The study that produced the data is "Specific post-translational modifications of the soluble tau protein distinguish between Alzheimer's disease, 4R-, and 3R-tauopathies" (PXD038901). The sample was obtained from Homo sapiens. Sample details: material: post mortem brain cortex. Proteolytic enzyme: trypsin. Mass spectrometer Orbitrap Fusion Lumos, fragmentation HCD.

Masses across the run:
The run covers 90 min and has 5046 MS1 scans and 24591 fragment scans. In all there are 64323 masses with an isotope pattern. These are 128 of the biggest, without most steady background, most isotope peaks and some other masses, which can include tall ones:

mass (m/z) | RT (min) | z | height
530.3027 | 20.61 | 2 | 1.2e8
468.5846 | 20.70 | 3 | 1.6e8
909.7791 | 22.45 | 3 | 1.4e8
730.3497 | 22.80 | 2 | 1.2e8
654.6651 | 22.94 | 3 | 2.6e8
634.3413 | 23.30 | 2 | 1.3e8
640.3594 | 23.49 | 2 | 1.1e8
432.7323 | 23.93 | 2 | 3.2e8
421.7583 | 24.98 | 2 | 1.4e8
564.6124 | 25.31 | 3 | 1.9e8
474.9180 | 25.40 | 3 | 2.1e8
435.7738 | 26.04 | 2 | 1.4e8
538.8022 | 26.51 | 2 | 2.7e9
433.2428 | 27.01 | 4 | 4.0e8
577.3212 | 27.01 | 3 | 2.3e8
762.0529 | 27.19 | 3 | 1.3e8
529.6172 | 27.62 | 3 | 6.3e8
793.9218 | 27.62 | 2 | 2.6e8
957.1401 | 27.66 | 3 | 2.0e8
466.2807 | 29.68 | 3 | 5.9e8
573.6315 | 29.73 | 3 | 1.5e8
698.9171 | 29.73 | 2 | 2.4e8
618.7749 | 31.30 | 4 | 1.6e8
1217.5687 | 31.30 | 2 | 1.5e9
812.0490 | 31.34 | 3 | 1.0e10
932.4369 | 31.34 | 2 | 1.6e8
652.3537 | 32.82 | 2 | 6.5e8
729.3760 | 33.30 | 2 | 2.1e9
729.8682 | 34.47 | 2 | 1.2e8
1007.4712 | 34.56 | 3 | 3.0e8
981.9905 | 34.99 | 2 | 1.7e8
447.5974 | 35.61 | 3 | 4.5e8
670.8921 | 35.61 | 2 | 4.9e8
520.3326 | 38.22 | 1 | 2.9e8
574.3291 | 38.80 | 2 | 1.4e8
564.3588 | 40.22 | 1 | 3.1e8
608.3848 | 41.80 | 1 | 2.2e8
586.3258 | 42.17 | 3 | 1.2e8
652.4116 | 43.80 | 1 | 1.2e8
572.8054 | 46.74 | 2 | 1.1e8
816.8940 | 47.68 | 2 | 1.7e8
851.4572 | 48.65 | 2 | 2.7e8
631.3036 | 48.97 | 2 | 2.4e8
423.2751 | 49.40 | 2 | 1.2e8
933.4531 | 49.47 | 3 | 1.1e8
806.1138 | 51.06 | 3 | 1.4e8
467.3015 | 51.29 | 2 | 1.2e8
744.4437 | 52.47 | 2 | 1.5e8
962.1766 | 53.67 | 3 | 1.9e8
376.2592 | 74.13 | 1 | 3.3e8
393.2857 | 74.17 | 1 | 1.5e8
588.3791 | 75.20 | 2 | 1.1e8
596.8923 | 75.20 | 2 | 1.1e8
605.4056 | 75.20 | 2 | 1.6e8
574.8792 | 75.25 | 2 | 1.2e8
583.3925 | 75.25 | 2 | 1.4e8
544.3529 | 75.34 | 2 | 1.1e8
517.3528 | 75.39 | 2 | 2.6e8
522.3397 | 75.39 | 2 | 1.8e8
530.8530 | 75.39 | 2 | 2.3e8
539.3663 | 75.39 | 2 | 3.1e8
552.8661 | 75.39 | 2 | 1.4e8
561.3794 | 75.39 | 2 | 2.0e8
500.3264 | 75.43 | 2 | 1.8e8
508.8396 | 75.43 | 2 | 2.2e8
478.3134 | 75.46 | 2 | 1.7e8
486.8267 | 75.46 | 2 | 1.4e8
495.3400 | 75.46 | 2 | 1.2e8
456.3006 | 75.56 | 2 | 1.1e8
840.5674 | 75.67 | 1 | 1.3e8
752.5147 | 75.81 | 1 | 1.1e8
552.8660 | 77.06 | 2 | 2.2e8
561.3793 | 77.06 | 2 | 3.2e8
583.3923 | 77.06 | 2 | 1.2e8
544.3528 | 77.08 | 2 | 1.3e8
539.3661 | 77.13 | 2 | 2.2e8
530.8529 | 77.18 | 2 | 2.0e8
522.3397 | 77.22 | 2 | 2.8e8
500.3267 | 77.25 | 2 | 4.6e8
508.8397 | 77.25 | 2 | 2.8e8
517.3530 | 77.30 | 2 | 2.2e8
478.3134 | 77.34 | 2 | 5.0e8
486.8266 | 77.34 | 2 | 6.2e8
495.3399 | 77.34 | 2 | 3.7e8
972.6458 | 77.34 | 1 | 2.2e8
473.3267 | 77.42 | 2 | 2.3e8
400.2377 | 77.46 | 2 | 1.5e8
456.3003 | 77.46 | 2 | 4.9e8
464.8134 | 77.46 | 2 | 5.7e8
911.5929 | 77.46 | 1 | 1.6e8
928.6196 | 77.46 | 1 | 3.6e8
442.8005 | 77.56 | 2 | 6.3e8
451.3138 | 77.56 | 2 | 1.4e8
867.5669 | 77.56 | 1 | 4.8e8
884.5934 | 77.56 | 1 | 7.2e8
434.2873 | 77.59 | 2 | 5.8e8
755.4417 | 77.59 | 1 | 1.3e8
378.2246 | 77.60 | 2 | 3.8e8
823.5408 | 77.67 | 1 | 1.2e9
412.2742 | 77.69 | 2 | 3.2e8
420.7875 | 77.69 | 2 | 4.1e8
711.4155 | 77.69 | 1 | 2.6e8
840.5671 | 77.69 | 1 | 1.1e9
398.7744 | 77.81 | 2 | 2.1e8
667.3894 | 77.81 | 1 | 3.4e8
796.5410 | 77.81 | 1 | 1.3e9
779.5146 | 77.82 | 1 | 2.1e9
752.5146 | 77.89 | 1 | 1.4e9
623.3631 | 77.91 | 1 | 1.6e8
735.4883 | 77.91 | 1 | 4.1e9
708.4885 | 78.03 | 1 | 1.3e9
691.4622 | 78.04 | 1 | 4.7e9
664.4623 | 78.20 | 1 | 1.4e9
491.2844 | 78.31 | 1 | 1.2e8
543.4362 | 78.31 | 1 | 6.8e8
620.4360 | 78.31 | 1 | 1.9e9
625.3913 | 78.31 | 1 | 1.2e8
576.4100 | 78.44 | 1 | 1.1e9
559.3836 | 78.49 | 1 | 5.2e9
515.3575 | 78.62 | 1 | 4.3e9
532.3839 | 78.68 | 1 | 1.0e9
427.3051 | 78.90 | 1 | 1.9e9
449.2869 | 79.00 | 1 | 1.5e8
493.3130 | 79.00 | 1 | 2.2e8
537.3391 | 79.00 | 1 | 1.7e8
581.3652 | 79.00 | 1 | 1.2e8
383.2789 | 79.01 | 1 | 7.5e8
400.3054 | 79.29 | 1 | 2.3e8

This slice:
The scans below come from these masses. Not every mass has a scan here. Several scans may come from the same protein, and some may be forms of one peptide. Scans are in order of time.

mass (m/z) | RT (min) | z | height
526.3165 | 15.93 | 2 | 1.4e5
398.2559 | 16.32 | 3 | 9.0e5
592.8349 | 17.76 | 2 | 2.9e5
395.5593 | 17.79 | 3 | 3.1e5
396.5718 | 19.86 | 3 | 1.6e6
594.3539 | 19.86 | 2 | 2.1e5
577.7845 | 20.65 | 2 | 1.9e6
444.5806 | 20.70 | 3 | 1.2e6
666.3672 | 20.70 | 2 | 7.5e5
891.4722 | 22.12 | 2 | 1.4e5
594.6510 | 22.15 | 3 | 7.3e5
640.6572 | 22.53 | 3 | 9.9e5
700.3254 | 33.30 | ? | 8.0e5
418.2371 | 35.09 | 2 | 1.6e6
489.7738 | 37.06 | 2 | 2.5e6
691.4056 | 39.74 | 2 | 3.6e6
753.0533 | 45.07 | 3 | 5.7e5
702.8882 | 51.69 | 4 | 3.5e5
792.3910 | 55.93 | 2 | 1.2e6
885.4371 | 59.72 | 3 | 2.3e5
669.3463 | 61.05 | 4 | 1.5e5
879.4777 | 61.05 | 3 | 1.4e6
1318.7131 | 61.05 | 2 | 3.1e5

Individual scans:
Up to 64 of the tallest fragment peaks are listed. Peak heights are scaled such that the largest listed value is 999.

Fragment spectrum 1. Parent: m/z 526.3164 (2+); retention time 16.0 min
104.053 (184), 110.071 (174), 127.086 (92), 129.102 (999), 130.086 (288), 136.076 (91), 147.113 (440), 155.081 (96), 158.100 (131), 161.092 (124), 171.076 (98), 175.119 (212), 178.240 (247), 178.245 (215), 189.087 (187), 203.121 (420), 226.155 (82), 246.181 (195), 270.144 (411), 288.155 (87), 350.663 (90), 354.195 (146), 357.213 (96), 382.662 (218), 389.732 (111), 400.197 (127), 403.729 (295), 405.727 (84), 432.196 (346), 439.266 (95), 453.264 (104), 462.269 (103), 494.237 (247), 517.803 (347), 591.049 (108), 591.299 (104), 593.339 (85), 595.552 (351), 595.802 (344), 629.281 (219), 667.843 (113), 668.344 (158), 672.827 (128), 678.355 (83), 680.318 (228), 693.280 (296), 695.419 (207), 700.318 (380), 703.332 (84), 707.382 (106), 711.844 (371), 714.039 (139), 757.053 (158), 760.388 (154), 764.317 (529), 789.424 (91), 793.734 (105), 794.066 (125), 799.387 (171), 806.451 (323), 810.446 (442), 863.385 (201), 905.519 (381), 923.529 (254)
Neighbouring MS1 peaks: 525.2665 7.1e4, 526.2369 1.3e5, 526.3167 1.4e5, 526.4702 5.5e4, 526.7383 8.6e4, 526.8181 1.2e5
Putative peptide: KLDHVNVVK
Confidence: very strong, 99%
Close rivals: nothing close
Protein: Calcium/calmodulin-dependent protein kinase kinase 1 (CAMKK1, Q8N5S9)
Peak identities: y(1)-H2O = 129.102, y(7) = 810.446, y(1) = 147.113, b(8) = 905.519, p-NH3++ = 517.803, b(7) = 806.451, b(7)++ = 403.729, y(1)-NH3 = 130.086, y(8) = 923.529, y(6) = 695.419, y(2) = 246.181, imm H = 110.071, b(6)++ = 354.195, b(6) = 707.382, b(8)++ = 453.264, y(8)++ = 462.269, b(3) = 357.213, b(7)-NH3 = 789.424, b(5) = 593.339, y(7)++ = 405.727
Probable second peptide in the scan: STVASM[Oxidation]M[Oxidation]HR (2+), giving y(1) = 175.119, b(2) = 189.087, b(3) = 288.155, y(5) = 693.280, y(6) = 764.317, y(7) = 863.385

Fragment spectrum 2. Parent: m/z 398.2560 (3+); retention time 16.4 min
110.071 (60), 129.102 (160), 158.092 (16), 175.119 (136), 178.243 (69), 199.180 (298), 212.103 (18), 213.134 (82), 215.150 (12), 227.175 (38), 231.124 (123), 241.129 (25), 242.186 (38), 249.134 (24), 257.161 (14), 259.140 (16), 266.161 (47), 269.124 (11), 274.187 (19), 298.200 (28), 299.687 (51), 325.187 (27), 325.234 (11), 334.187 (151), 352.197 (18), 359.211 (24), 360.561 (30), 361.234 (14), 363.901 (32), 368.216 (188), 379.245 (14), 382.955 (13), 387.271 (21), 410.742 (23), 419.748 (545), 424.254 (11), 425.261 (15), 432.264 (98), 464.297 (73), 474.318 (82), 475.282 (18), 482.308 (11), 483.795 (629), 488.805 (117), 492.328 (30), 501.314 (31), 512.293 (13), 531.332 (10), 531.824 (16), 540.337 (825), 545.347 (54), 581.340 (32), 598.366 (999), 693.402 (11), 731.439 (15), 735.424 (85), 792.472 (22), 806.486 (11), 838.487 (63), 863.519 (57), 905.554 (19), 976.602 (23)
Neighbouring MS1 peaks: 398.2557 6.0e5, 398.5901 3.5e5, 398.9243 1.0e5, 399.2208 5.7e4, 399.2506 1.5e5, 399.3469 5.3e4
Putative peptide: none found

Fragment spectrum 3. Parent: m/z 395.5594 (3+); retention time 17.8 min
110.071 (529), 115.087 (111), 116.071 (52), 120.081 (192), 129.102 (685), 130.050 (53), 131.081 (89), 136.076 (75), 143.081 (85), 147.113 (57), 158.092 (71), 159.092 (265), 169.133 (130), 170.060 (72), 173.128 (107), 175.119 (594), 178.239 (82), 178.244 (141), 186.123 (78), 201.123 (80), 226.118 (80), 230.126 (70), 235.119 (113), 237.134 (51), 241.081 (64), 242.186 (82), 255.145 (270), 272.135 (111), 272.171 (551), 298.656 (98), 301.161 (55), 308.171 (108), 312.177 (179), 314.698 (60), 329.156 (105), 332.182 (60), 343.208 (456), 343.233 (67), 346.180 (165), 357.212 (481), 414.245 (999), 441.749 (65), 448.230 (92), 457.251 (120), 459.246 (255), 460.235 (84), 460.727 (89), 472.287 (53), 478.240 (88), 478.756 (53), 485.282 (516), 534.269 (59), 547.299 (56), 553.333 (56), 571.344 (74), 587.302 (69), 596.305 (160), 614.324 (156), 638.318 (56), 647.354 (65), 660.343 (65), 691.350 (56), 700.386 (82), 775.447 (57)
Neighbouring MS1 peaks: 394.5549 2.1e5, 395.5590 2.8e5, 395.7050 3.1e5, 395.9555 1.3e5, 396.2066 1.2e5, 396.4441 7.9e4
Putative peptide: LKTVEEAAAPR
Confidence: very strong, 99%
Close rivals: nothing close
Protein: Calcium/calmodulin-dependent protein kinase type IV (CAMK4, Q16566)
Peak identities: y(4) = 414.245, y(1) = 175.119, y(2) = 272.171, y(5) = 485.282, y(3) = 343.208, y(2)-NH3 = 255.145, y(6) = 614.324, b(9)++ = 457.251, int AA-CO = 115.087, int TV-CO = 173.128, int AA = 143.081, b(6) = 700.386, b(2) = 242.186, int TV = 201.123, b(5) = 571.344, y(1)-NH3 = 158.092, b(3) = 343.233, b(5)-H2O = 553.333

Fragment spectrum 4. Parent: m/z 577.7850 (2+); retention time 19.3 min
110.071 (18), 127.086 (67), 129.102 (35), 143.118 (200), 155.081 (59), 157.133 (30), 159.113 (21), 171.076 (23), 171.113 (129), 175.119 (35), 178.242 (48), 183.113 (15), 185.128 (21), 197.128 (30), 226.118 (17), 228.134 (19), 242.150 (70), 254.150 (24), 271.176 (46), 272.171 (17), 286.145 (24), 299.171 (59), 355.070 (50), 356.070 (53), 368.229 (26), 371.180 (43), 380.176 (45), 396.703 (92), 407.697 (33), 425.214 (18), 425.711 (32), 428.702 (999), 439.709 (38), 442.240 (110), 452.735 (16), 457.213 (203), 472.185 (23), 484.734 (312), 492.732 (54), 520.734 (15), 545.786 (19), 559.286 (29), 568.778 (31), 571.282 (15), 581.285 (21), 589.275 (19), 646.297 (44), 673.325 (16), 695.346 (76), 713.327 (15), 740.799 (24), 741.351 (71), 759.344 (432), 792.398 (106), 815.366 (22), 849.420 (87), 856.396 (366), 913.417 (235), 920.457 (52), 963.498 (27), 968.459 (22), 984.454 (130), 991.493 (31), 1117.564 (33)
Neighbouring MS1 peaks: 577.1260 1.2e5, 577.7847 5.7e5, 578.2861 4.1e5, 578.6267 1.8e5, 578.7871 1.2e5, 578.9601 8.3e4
Putative peptide: QLM[Oxidation]FHFTSK
Confidence: very weak, 30%
Close rivals: nothing close
Protein: Cytochrome c oxidase subunit 3 (MT-CO3, P00414), if the peptide is right
Peak identities: y(7) = 913.417, y(7)++ = 457.213, y(7)-CH4SO = 849.420, b(2) = 242.150, b(3)-H2O = 371.180, y(1)-H2O = 129.102, p-H2O++ = 568.778, p-CH4SO++ = 545.786, imm H = 110.071, y(7)-CH4SO++ = 425.214, b(5) = 673.325

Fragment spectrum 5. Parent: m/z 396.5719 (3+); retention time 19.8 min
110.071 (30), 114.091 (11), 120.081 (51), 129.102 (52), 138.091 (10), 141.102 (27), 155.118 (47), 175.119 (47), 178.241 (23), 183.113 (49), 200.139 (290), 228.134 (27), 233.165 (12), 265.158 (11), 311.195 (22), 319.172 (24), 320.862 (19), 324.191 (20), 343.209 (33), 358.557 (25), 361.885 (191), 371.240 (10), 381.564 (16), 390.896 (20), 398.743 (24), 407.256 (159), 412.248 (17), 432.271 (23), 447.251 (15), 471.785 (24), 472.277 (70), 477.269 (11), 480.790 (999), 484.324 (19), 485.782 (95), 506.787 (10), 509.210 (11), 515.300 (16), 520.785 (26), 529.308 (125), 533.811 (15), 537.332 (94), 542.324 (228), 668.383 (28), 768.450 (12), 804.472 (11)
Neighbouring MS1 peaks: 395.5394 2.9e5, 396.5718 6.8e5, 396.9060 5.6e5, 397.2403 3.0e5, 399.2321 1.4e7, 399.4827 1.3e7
Putative peptide: NIFKRPLGSR
Confidence: very strong, 99%
Close rivals: nothing close
Protein: Collagen alpha-3(VI) chain (COL6A3, P12111)
Peak identities: y(8)++ = 480.790, a(2) = 200.139, y(7)++ = 407.256, y(5) = 529.308, y(9)++ = 537.332, y(8)-NH3++ = 472.277, imm F = 120.081, y(1) = 175.119, y(6)++ = 343.209, y(6)-NH3 = 668.383, b(2) = 228.134, y(9)+++ = 358.557, y(7)-NH3++ = 398.743, y(8)-H2O++ = 471.785, y(3) = 319.172, int FKR = 432.271, p-NH3+++ = 390.896, y(8)+++ = 320.862, y(5)++ = 265.158

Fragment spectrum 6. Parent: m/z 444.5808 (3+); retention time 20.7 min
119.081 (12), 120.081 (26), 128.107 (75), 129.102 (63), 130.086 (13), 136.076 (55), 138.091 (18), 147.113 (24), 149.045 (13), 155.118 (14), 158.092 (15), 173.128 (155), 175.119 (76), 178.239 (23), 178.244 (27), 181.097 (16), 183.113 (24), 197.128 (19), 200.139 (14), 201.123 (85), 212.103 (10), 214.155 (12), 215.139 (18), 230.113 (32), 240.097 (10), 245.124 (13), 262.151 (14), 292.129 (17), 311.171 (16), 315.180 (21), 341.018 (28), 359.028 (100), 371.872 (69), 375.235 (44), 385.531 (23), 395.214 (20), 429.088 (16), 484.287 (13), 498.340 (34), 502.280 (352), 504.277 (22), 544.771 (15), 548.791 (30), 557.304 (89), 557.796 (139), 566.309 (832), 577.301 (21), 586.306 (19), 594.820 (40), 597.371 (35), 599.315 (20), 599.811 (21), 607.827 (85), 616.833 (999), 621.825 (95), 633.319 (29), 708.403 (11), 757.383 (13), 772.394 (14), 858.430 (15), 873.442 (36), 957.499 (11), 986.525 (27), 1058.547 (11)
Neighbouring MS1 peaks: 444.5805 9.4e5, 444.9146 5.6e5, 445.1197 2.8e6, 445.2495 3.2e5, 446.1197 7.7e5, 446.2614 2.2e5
Putative peptide: VTQLTREELSR
Confidence: very strong, 99%
Close rivals: nothing close
Protein: Collagen alpha-3(VI) chain (COL6A3, P12111)
Peak identities: y(10)++ = 616.833, y(9)++ = 566.309, y(8)++ = 502.280, a(2) = 173.128, y(9)-NH3++ = 557.796, y(9)-H2O++ = 557.304, y(10)-H2O++ = 607.827, b(2) = 201.123, y(1) = 175.119, y(3) = 375.235, y(7)-NH3 = 873.442, int TQ = 230.113, y(5) = 633.319, y(8)-NH3 = 986.525, b(2)-H2O = 183.113, y(4) = 504.277, y(6)++ = 395.214, int LT-H2O = 197.128, int LT = 215.139, b(3)-H2O = 311.171, y(1)-NH3 = 158.092, y(2) = 262.151, y(6)-NH3 = 772.394, y(2)-NH3 = 245.124, b(8) = 957.499, int TQ-H2O = 212.103

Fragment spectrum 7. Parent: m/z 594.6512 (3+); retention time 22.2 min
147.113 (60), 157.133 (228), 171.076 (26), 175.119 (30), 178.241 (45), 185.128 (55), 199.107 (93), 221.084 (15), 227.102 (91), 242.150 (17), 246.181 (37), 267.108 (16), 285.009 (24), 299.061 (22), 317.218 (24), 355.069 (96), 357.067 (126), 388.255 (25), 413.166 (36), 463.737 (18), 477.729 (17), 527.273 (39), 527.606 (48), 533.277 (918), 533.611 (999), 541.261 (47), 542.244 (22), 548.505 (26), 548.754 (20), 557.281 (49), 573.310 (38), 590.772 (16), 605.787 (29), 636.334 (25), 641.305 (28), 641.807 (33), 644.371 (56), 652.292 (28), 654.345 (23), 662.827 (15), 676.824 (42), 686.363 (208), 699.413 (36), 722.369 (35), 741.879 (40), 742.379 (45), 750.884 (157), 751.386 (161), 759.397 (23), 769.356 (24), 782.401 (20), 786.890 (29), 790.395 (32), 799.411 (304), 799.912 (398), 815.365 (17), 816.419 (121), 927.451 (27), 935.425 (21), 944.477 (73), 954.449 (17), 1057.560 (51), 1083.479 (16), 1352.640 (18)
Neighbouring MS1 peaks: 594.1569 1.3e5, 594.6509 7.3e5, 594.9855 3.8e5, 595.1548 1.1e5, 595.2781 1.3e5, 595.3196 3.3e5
Putative peptide: AIPEGEKIQGDGAQAAVK
Confidence: very strong, 99%
Close rivals: nothing close
Protein: Calcium/calmodulin-dependent protein kinase type IV (CAMK4, Q16566)
Peak identities: y(16)+++ 13C = 533.611, y(16)+++ = 533.277, y(16)++ 13C = 799.912, y(16)++ = 799.411, a(2) = 157.133, y(14)++ = 686.363, y(15)++ 13C = 751.386, y(15)++ = 750.884, y(9) = 816.419, y(10) = 944.477, y(1) = 147.113, y(7) = 644.371, b(2) = 185.128, y(11) = 1057.560, int PEGEK = 541.261, y(15)-H2O++ 13C = 742.379, y(15)-H2O++ = 741.879, y(2) = 246.181, int PEGE = 413.166, y(10)-NH3 = 927.451, y(4) = 388.255, y(3) = 317.218, int PEGEKI = 654.345, y(8) = 759.397, y(10)-H2O++ = 463.737, int AAV = 242.150

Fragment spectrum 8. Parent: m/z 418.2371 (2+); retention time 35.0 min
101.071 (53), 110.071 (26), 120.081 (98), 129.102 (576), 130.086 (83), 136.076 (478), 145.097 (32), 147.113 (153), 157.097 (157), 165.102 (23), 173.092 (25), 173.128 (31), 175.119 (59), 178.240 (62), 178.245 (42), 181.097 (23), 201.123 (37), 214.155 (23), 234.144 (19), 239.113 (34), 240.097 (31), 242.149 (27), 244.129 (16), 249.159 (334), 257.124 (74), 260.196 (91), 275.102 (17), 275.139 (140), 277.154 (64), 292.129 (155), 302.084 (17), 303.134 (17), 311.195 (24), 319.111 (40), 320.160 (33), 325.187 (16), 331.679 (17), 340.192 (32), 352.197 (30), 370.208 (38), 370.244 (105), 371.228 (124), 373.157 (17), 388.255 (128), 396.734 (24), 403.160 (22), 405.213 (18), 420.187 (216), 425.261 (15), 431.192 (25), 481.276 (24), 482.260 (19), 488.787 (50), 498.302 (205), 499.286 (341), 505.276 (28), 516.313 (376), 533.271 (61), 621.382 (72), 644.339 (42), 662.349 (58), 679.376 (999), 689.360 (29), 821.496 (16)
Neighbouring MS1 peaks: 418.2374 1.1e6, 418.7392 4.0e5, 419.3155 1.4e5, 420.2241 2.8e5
Putative peptide: [Carbamyl]-LYGAQIK
Confidence: moderate, 80%
Close rivals: nothing close
Protein: CBY1-interacting BAR domain-containing protein 2 (CIBAR2, Q6ZTR7), if the peptide is right
Peak identities: y(6) = 679.376, a(1) = 129.102, imm Y = 136.076, y(5) = 516.313, y(5)-NH3 = 499.286, int YGAQ = 420.187, b(1) = 157.097, int YGA = 292.129, y(1) = 147.113, y(3) = 388.255, y(3)-NH3 = 371.228, y(3)-H2O = 370.244, y(2) = 260.196, y(1)-NH3 = 130.086, int GAQ = 257.124, y(6)-NH3 = 662.349, imm Q = 101.071, int GAQI = 370.208, b(2) = 320.160, y(6)++ = 340.192, b(6) = 689.360, int QI = 242.149, int QI-CO = 214.155, y(6)-NH3++ = 331.679

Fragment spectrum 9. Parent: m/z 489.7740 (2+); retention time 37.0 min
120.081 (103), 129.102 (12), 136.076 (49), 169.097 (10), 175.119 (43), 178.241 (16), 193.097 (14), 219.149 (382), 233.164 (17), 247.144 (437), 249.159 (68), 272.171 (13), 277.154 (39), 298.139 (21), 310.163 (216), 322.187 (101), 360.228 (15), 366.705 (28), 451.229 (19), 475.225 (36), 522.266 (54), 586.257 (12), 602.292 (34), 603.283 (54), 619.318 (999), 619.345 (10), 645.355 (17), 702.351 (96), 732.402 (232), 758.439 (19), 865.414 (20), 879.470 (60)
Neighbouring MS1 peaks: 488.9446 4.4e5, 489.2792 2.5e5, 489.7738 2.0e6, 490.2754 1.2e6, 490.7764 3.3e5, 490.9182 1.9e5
Putative peptide: VFIPAEFR
Confidence: very strong, 99%
Close rivals: nothing close
Protein: Collagen alpha-3(VI) chain (COL6A3, P12111)
Peak identities: y(5) = 619.318, b(2) = 247.144, a(2) = 219.149, y(6) = 732.402, y(5)++ = 310.163, imm F = 120.081, y(2) = 322.187, y(7) = 879.470, y(4) = 522.266, y(1) = 175.119, y(5)-NH3 = 602.292, y(6)++ = 366.705, int PAE = 298.139, y(3) = 451.229, b(3) = 360.228, int PA = 169.097

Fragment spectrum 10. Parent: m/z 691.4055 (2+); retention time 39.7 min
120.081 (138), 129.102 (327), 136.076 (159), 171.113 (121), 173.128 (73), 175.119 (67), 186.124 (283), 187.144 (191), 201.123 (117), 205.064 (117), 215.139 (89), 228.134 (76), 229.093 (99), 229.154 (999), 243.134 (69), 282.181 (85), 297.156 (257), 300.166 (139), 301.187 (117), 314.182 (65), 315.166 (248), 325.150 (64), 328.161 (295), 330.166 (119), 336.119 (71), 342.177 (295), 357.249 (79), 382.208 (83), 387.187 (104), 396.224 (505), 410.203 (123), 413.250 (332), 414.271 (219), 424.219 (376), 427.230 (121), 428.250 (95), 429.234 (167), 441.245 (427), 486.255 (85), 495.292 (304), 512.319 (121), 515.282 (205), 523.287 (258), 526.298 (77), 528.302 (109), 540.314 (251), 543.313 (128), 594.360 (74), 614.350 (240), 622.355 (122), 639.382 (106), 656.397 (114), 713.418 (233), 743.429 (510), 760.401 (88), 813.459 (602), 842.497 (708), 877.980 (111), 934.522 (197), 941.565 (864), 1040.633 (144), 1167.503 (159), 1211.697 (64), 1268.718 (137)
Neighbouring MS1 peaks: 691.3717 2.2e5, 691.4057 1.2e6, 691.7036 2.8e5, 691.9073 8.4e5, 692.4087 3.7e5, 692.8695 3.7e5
Putative peptide: LGGNVVVSLEGKPL
Confidence: very strong, 99%
Close rivals: nothing close
Protein: Cofilin-2 (CFL2, Q9Y281)
Peak identities: y(2) = 229.154, y(9) = 941.565, y(8) = 842.497, y(7) = 743.429, b(5) = 441.245, b(5)-NH3 = 424.219, a(5) = 413.250, int GGNV = 328.161, b(4) = 342.177, int GK = 186.124, b(6)-NH3 = 523.287, int EGK-H2O = 297.156, b(6) = 540.314, int EGK = 315.166, y(4) = 414.271, int VSLE = 429.234, y(10) = 1040.633, y(13) = 1268.718, y(5) = 543.313, b(7)-NH3 = 622.355, a(6) = 512.319, b(2) = 171.113, int SLE = 330.166, int SL = 201.123, y(6) = 656.397, b(7) = 639.382, int SLEG = 387.187, int GGN = 229.093, int LEGK = 428.250, int LE-CO = 215.139, y(3) = 357.249, b(3) = 228.134, int SL-CO = 173.128, int LE = 243.134, a(4) = 314.182, b(4)-NH3 = 325.150, y(12) = 1211.697

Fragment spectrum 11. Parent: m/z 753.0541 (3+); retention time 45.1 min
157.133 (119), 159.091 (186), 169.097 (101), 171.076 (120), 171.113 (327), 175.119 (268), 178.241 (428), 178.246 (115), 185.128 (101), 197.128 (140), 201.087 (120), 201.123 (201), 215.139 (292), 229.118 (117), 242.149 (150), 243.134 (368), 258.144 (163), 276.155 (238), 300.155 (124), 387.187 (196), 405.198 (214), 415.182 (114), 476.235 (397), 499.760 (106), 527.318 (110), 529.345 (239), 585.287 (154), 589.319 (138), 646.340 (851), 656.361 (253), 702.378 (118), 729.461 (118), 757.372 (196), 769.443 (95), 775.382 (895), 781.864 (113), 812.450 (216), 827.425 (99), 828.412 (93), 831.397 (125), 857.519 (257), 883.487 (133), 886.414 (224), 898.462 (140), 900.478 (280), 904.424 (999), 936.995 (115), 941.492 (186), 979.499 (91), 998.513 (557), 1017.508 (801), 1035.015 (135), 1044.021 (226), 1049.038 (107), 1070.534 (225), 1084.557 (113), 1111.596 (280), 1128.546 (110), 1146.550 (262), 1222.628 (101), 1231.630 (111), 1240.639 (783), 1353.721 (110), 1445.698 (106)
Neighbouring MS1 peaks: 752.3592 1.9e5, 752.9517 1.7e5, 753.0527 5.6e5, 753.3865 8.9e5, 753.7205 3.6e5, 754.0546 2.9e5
Putative peptide: AVEDGIKVADLELEEGLAEEK
Confidence: very strong, 99%
Close rivals: nothing close
Protein: Calcium/calmodulin-dependent protein kinase type IV (CAMK4, Q16566)
Peak identities: y(8) = 904.424, y(7) = 775.382, y(6) = 646.340, y(9) = 1017.508, b(12) = 1240.639, b(10) = 998.513, y(4) = 476.235, int LE = 243.134, b(2) = 171.113, int LE-CO = 215.139, b(11) = 1111.596, y(10) = 1146.550, y(2) = 276.155, y(19)++ = 1044.021, y(8)-H2O = 886.414, b(8) = 812.450, y(3) = 405.198, int VE-CO = 201.123, y(7)-H2O = 757.372, y(3)-H2O = 387.187, y(2)-H2O = 258.144, b(6) = 585.287, int GLA = 242.149, y(5) = 589.319, y(19)-H2O++ = 1035.015, b(9) = 883.487, b(3) = 300.155, int AE = 201.087, int LA-CO = 157.133, int VE = 229.118, b(4) = 415.182, y(20)-H2O++ = 1084.557, y(10)-H2O = 1128.546, b(13) = 1353.721, y(13) = 1445.698, b(10)++ = 499.760, b(12)-H2O = 1222.628, int LA = 185.128, y(18)++ = 979.499

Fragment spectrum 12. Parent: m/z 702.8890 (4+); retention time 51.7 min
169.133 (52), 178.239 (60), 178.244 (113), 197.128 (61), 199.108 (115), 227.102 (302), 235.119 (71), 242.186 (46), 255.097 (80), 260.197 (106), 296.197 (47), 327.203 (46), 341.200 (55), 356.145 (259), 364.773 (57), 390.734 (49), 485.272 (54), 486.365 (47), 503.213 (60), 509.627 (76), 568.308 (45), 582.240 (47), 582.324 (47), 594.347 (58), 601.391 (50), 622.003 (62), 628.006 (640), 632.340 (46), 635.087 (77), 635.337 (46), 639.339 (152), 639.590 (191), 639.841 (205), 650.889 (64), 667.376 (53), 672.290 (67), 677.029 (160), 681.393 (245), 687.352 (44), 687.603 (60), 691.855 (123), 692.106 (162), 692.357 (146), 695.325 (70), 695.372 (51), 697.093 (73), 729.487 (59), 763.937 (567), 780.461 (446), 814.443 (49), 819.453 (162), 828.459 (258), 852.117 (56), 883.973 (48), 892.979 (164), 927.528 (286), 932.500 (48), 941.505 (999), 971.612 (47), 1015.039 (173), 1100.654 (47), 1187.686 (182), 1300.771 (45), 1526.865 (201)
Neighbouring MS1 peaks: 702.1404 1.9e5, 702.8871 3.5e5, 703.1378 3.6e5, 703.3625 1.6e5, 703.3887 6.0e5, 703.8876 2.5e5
Putative peptide: IKNEPVVFPEEPEISEELKDLILK
Confidence: very strong, 99%
Close rivals: nothing close
Protein: Calcium/calmodulin-dependent protein kinase kinase 1 (CAMKK1, Q8N5S9)
Peak identities: y(16)++ = 941.505, y(16)+++ = 628.006, y(13)++ = 763.937, b(7) = 780.461, int EP = 227.102, b(8) = 927.528, int PEE = 356.145, y(14)++ = 828.459, b(6) = 681.393, y(13) = 1526.865, y(10) = 1187.686, y(17)++ = 1015.039, y(15)++ = 892.979, y(14)-H2O++ = 819.453, y(17)+++ = 677.029, int EP-CO = 199.108, y(2) = 260.197, y(13)+++ = 509.627, int PEEPEI = 695.325, y(11)++ = 650.889, int PV = 197.128, int FPEE = 503.213, y(6) = 729.487, y(10)++ = 594.347, b(6)++ = 341.200, b(4) = 485.272, int PV-CO = 169.133, y(5) = 601.391, b(7)++ = 390.734, y(15)-H2O++ = 883.973, y(16)-H2O++ = 932.500, int PVV = 296.197, y(4) = 486.365, y(8) = 971.612, b(5) = 582.324, y(9) = 1100.654, int PEEPE = 582.240, b(2) = 242.186, b(10)-H2O++ = 568.308, y(11) = 1300.771

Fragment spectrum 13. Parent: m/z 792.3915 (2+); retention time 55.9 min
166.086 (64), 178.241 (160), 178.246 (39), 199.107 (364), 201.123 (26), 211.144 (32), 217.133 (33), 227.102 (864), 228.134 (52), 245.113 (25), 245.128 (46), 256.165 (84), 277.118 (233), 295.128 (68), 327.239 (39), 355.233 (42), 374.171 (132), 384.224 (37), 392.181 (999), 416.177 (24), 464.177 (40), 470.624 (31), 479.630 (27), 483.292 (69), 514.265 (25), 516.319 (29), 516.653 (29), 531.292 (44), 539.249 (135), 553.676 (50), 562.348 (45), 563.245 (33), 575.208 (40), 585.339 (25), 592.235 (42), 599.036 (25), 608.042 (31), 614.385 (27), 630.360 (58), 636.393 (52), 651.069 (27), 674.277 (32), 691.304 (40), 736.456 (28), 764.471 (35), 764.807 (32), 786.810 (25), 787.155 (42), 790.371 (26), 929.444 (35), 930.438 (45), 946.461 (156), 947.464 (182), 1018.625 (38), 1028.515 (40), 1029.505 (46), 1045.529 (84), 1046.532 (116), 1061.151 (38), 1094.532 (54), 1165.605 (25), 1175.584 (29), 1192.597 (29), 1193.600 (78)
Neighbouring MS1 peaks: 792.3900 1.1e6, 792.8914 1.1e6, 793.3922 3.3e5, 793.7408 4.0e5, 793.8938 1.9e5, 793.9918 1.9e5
Putative peptide: VGVVQFSNDVFPEF
Confidence: very strong, 99%
Close rivals: nothing close
Protein: Collagen alpha-3(VI) chain (COL6A3, P12111)
Peak identities: y(3) = 392.181, int PE = 227.102, int PE-CO = 199.107, y(2)-H2O = 277.118, b(9) 13C = 947.464, b(9) = 946.461, y(4) = 539.249, y(3)-H2O = 374.171, b(10) = 1045.529, b(3) = 256.165, b(5) = 483.292, y(2) = 295.128, y(1) = 166.086, b(6) = 630.360, int VQ = 228.134, int FP = 245.128, b(4) = 355.233, int FSND = 464.177, a(4) = 327.239, int GVVQ = 384.224, int FP-CO = 217.133, b(11) = 1192.597, int SNDV = 416.177

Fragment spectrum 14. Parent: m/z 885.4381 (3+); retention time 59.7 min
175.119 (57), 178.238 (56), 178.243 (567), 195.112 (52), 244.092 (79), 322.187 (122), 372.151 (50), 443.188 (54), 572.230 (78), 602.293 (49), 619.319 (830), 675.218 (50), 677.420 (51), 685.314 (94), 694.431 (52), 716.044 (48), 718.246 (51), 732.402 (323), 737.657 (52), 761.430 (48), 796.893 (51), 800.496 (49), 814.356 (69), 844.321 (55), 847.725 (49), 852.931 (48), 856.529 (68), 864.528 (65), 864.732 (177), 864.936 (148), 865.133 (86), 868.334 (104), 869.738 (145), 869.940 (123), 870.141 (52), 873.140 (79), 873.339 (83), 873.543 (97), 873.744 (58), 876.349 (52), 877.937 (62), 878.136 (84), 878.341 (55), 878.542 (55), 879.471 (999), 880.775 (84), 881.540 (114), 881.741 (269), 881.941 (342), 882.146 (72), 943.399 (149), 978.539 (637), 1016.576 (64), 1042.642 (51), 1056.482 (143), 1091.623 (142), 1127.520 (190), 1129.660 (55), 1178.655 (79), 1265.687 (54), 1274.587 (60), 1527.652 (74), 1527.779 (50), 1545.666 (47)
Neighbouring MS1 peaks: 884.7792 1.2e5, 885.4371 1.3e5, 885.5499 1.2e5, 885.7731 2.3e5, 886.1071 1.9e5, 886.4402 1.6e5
Against scan 9, this peptide measures about 1675.76 Da heavier. Shared peaks include scan 9's y(1), y(2), y(5), y(6) and y(7).
Putative peptide: GADQAELEEIAFDSSLVFIPAEFR
Confidence: very strong, 99%
Close rivals: nothing close
Protein: Collagen alpha-3(VI) chain (COL6A3, P12111)
Peak identities: y(7) = 879.471, y(5) = 619.319, y(8) = 978.539, y(6) = 732.402, b(11) = 1127.520, b(9) = 943.399, b(10) = 1056.482, y(9) = 1091.623, y(2) = 322.187, b(7) = 685.314, b(3) = 244.092, y(10) = 1178.655, b(6) = 572.230, b(8) = 814.356, b(12) = 1274.587, y(1) = 175.119, b(5) = 443.188, y(11) = 1265.687, y(13) = 1527.779, b(4) = 372.151, y(5)-NH3 = 602.293, b(15)-H2O = 1545.666

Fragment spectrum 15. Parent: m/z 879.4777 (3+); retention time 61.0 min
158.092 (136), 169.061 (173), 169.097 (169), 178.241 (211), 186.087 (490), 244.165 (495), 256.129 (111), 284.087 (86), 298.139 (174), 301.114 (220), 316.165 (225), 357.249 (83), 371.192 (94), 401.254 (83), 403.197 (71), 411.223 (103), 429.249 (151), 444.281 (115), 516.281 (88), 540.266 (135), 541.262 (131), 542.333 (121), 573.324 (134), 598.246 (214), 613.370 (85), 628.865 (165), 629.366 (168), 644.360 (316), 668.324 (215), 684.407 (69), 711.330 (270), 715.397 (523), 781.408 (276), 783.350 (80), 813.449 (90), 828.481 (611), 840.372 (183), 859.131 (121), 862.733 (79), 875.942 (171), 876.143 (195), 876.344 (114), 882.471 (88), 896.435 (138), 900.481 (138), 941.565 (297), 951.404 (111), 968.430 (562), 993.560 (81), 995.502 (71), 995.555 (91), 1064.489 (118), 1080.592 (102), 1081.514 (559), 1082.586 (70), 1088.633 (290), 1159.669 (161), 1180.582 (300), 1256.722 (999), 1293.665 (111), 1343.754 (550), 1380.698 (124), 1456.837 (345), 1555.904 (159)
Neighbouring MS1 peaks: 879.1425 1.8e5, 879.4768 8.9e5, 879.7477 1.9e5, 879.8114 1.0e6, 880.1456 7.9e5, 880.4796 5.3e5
Putative peptide: NADPAELEQIVLSPAFILAAESLPK
Confidence: very strong, 99%
Close rivals: nothing close
Protein: Collagen alpha-3(VI) chain (COL6A3, P12111)
Peak identities: y(12) = 1256.722, y(8) = 828.481, b(9) = 968.430, b(10) = 1081.514, y(13) = 1343.754, y(7) = 715.397, y(2) = 244.165, b(2) = 186.087, y(14) = 1456.837, y(6) = 644.360, b(11) = 1180.582, y(9) = 941.565, y(10) = 1088.633, b(7) = 711.330, int PAF = 316.165, b(3) = 301.114, int PAELEQ = 668.324, b(6) = 598.246, b(8) = 840.372, int PAE = 298.139, b(2)-NH3 = 169.061, int PA = 169.097, y(12)++ 13C = 629.366, y(12)++ = 628.865, y(11) = 1159.669, y(15) = 1555.904, int PAFI = 429.249, a(2) = 158.092, int PAELE = 540.266, y(5) = 573.324, b(13) = 1380.698, int PAFIL = 542.333, b(10)-NH3 = 1064.489, y(4) = 444.281, int SPA = 256.129, b(9)-NH3 = 951.404, b(12) = 1293.665, int PAEL = 411.223, int LEQ = 371.192, b(3)-NH3 = 284.087, int PAFILA = 613.370, y(3) = 357.249, int SPAF = 403.197

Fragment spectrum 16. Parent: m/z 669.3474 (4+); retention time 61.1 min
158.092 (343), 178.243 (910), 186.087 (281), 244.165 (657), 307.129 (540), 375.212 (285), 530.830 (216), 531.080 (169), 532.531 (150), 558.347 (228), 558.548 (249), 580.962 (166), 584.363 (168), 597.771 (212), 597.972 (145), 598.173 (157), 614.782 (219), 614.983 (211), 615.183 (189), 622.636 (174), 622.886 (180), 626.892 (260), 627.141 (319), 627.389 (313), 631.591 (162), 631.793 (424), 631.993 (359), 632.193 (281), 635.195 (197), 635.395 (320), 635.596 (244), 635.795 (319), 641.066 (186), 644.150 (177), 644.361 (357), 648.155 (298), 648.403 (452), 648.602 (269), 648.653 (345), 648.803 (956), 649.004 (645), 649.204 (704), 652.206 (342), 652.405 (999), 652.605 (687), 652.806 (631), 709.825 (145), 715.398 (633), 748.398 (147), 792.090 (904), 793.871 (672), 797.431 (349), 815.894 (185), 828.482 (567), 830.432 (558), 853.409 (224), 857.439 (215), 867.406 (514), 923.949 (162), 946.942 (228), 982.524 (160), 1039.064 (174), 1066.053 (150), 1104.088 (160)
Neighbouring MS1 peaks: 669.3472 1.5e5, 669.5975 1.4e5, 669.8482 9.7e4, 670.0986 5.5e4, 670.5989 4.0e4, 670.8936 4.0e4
Putative peptide: NADPAELEQIVLSPAFILAAESLPK + a calcium ion in place of two protons (+37.947 Da) (site open)
Confidence: weak, 40%
Close rivals: nothing close
Protein: Collagen alpha-3(VI) chain (COL6A3, P12111), if the peptide is right
Peak identities: y(2) = 244.165, y(7) = 715.398, y(8) = 828.482, y(6) = 644.361, a(2) = 158.092, b(2) = 186.087, y(19)++ = 1039.064, y(18)++ = 982.524

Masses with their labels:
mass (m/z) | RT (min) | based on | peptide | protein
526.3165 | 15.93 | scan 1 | KLDHVNVVK | CAMKK1
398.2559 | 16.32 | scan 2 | unknown | -
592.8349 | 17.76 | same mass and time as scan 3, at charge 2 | LKTVEEAAAPR | CAMK4
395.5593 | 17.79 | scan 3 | LKTVEEAAAPR | CAMK4
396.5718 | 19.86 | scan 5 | NIFKRPLGSR | COL6A3
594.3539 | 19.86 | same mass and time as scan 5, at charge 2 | NIFKRPLGSR | COL6A3
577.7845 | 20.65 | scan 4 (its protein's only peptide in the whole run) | QLM[Oxidation]FHFTSK (only a guess) | MT-CO3, if the peptide is right (rests on one peptide)
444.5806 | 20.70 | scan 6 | VTQLTREELSR | COL6A3
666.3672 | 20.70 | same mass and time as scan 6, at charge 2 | VTQLTREELSR | COL6A3
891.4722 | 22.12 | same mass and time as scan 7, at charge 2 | AIPEGEKIQGDGAQAAVK | CAMK4
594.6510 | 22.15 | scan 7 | AIPEGEKIQGDGAQAAVK | CAMK4
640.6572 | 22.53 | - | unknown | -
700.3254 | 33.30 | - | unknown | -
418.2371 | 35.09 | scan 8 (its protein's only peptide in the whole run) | [Carbamyl]-LYGAQIK (uncertain) | CIBAR2, if the peptide is right (rests on one peptide)
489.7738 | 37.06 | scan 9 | VFIPAEFR | COL6A3
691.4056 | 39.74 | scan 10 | LGGNVVVSLEGKPL | CFL2
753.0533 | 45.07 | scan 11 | AVEDGIKVADLELEEGLAEEK | CAMK4
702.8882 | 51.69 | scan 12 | IKNEPVVFPEEPEISEELKDLILK | CAMKK1
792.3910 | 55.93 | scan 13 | VGVVQFSNDVFPEF | COL6A3
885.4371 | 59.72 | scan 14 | GADQAELEEIAFDSSLVFIPAEFR | COL6A3
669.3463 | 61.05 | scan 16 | NADPAELEQIVLSPAFILAAESLPK, carrying a calcium ion in place of two protons (+37.947 Da) at an undetermined site (only a guess) | COL6A3, if the peptide is right
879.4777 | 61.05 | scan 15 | NADPAELEQIVLSPAFILAAESLPK | COL6A3
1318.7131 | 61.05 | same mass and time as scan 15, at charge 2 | NADPAELEQIVLSPAFILAAESLPK | COL6A3

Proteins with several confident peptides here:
- Scans 1 and 12: 2 peptides of Calcium/calmodulin-dependent protein kinase kinase 1 (CAMKK1, Q8N5S9). These scans cover residues 205-213 and 365-388 of its 505 residues.
- Scans 3, 7 and 11: 3 peptides of Calcium/calmodulin-dependent protein kinase type IV (CAMK4, Q16566). These scans cover residues 371-388 and 420-451 of its 473 residues.
- Scans 5, 6, 9, 13, 14 and 15: 6 peptides of Collagen alpha-3(VI) chain (COL6A3, P12111). These scans cover residues 586-609, 977-1001, 1205-1215, 1322-1331 and 1475-1488 of its 3177 residues. Scan 16 may belong here too.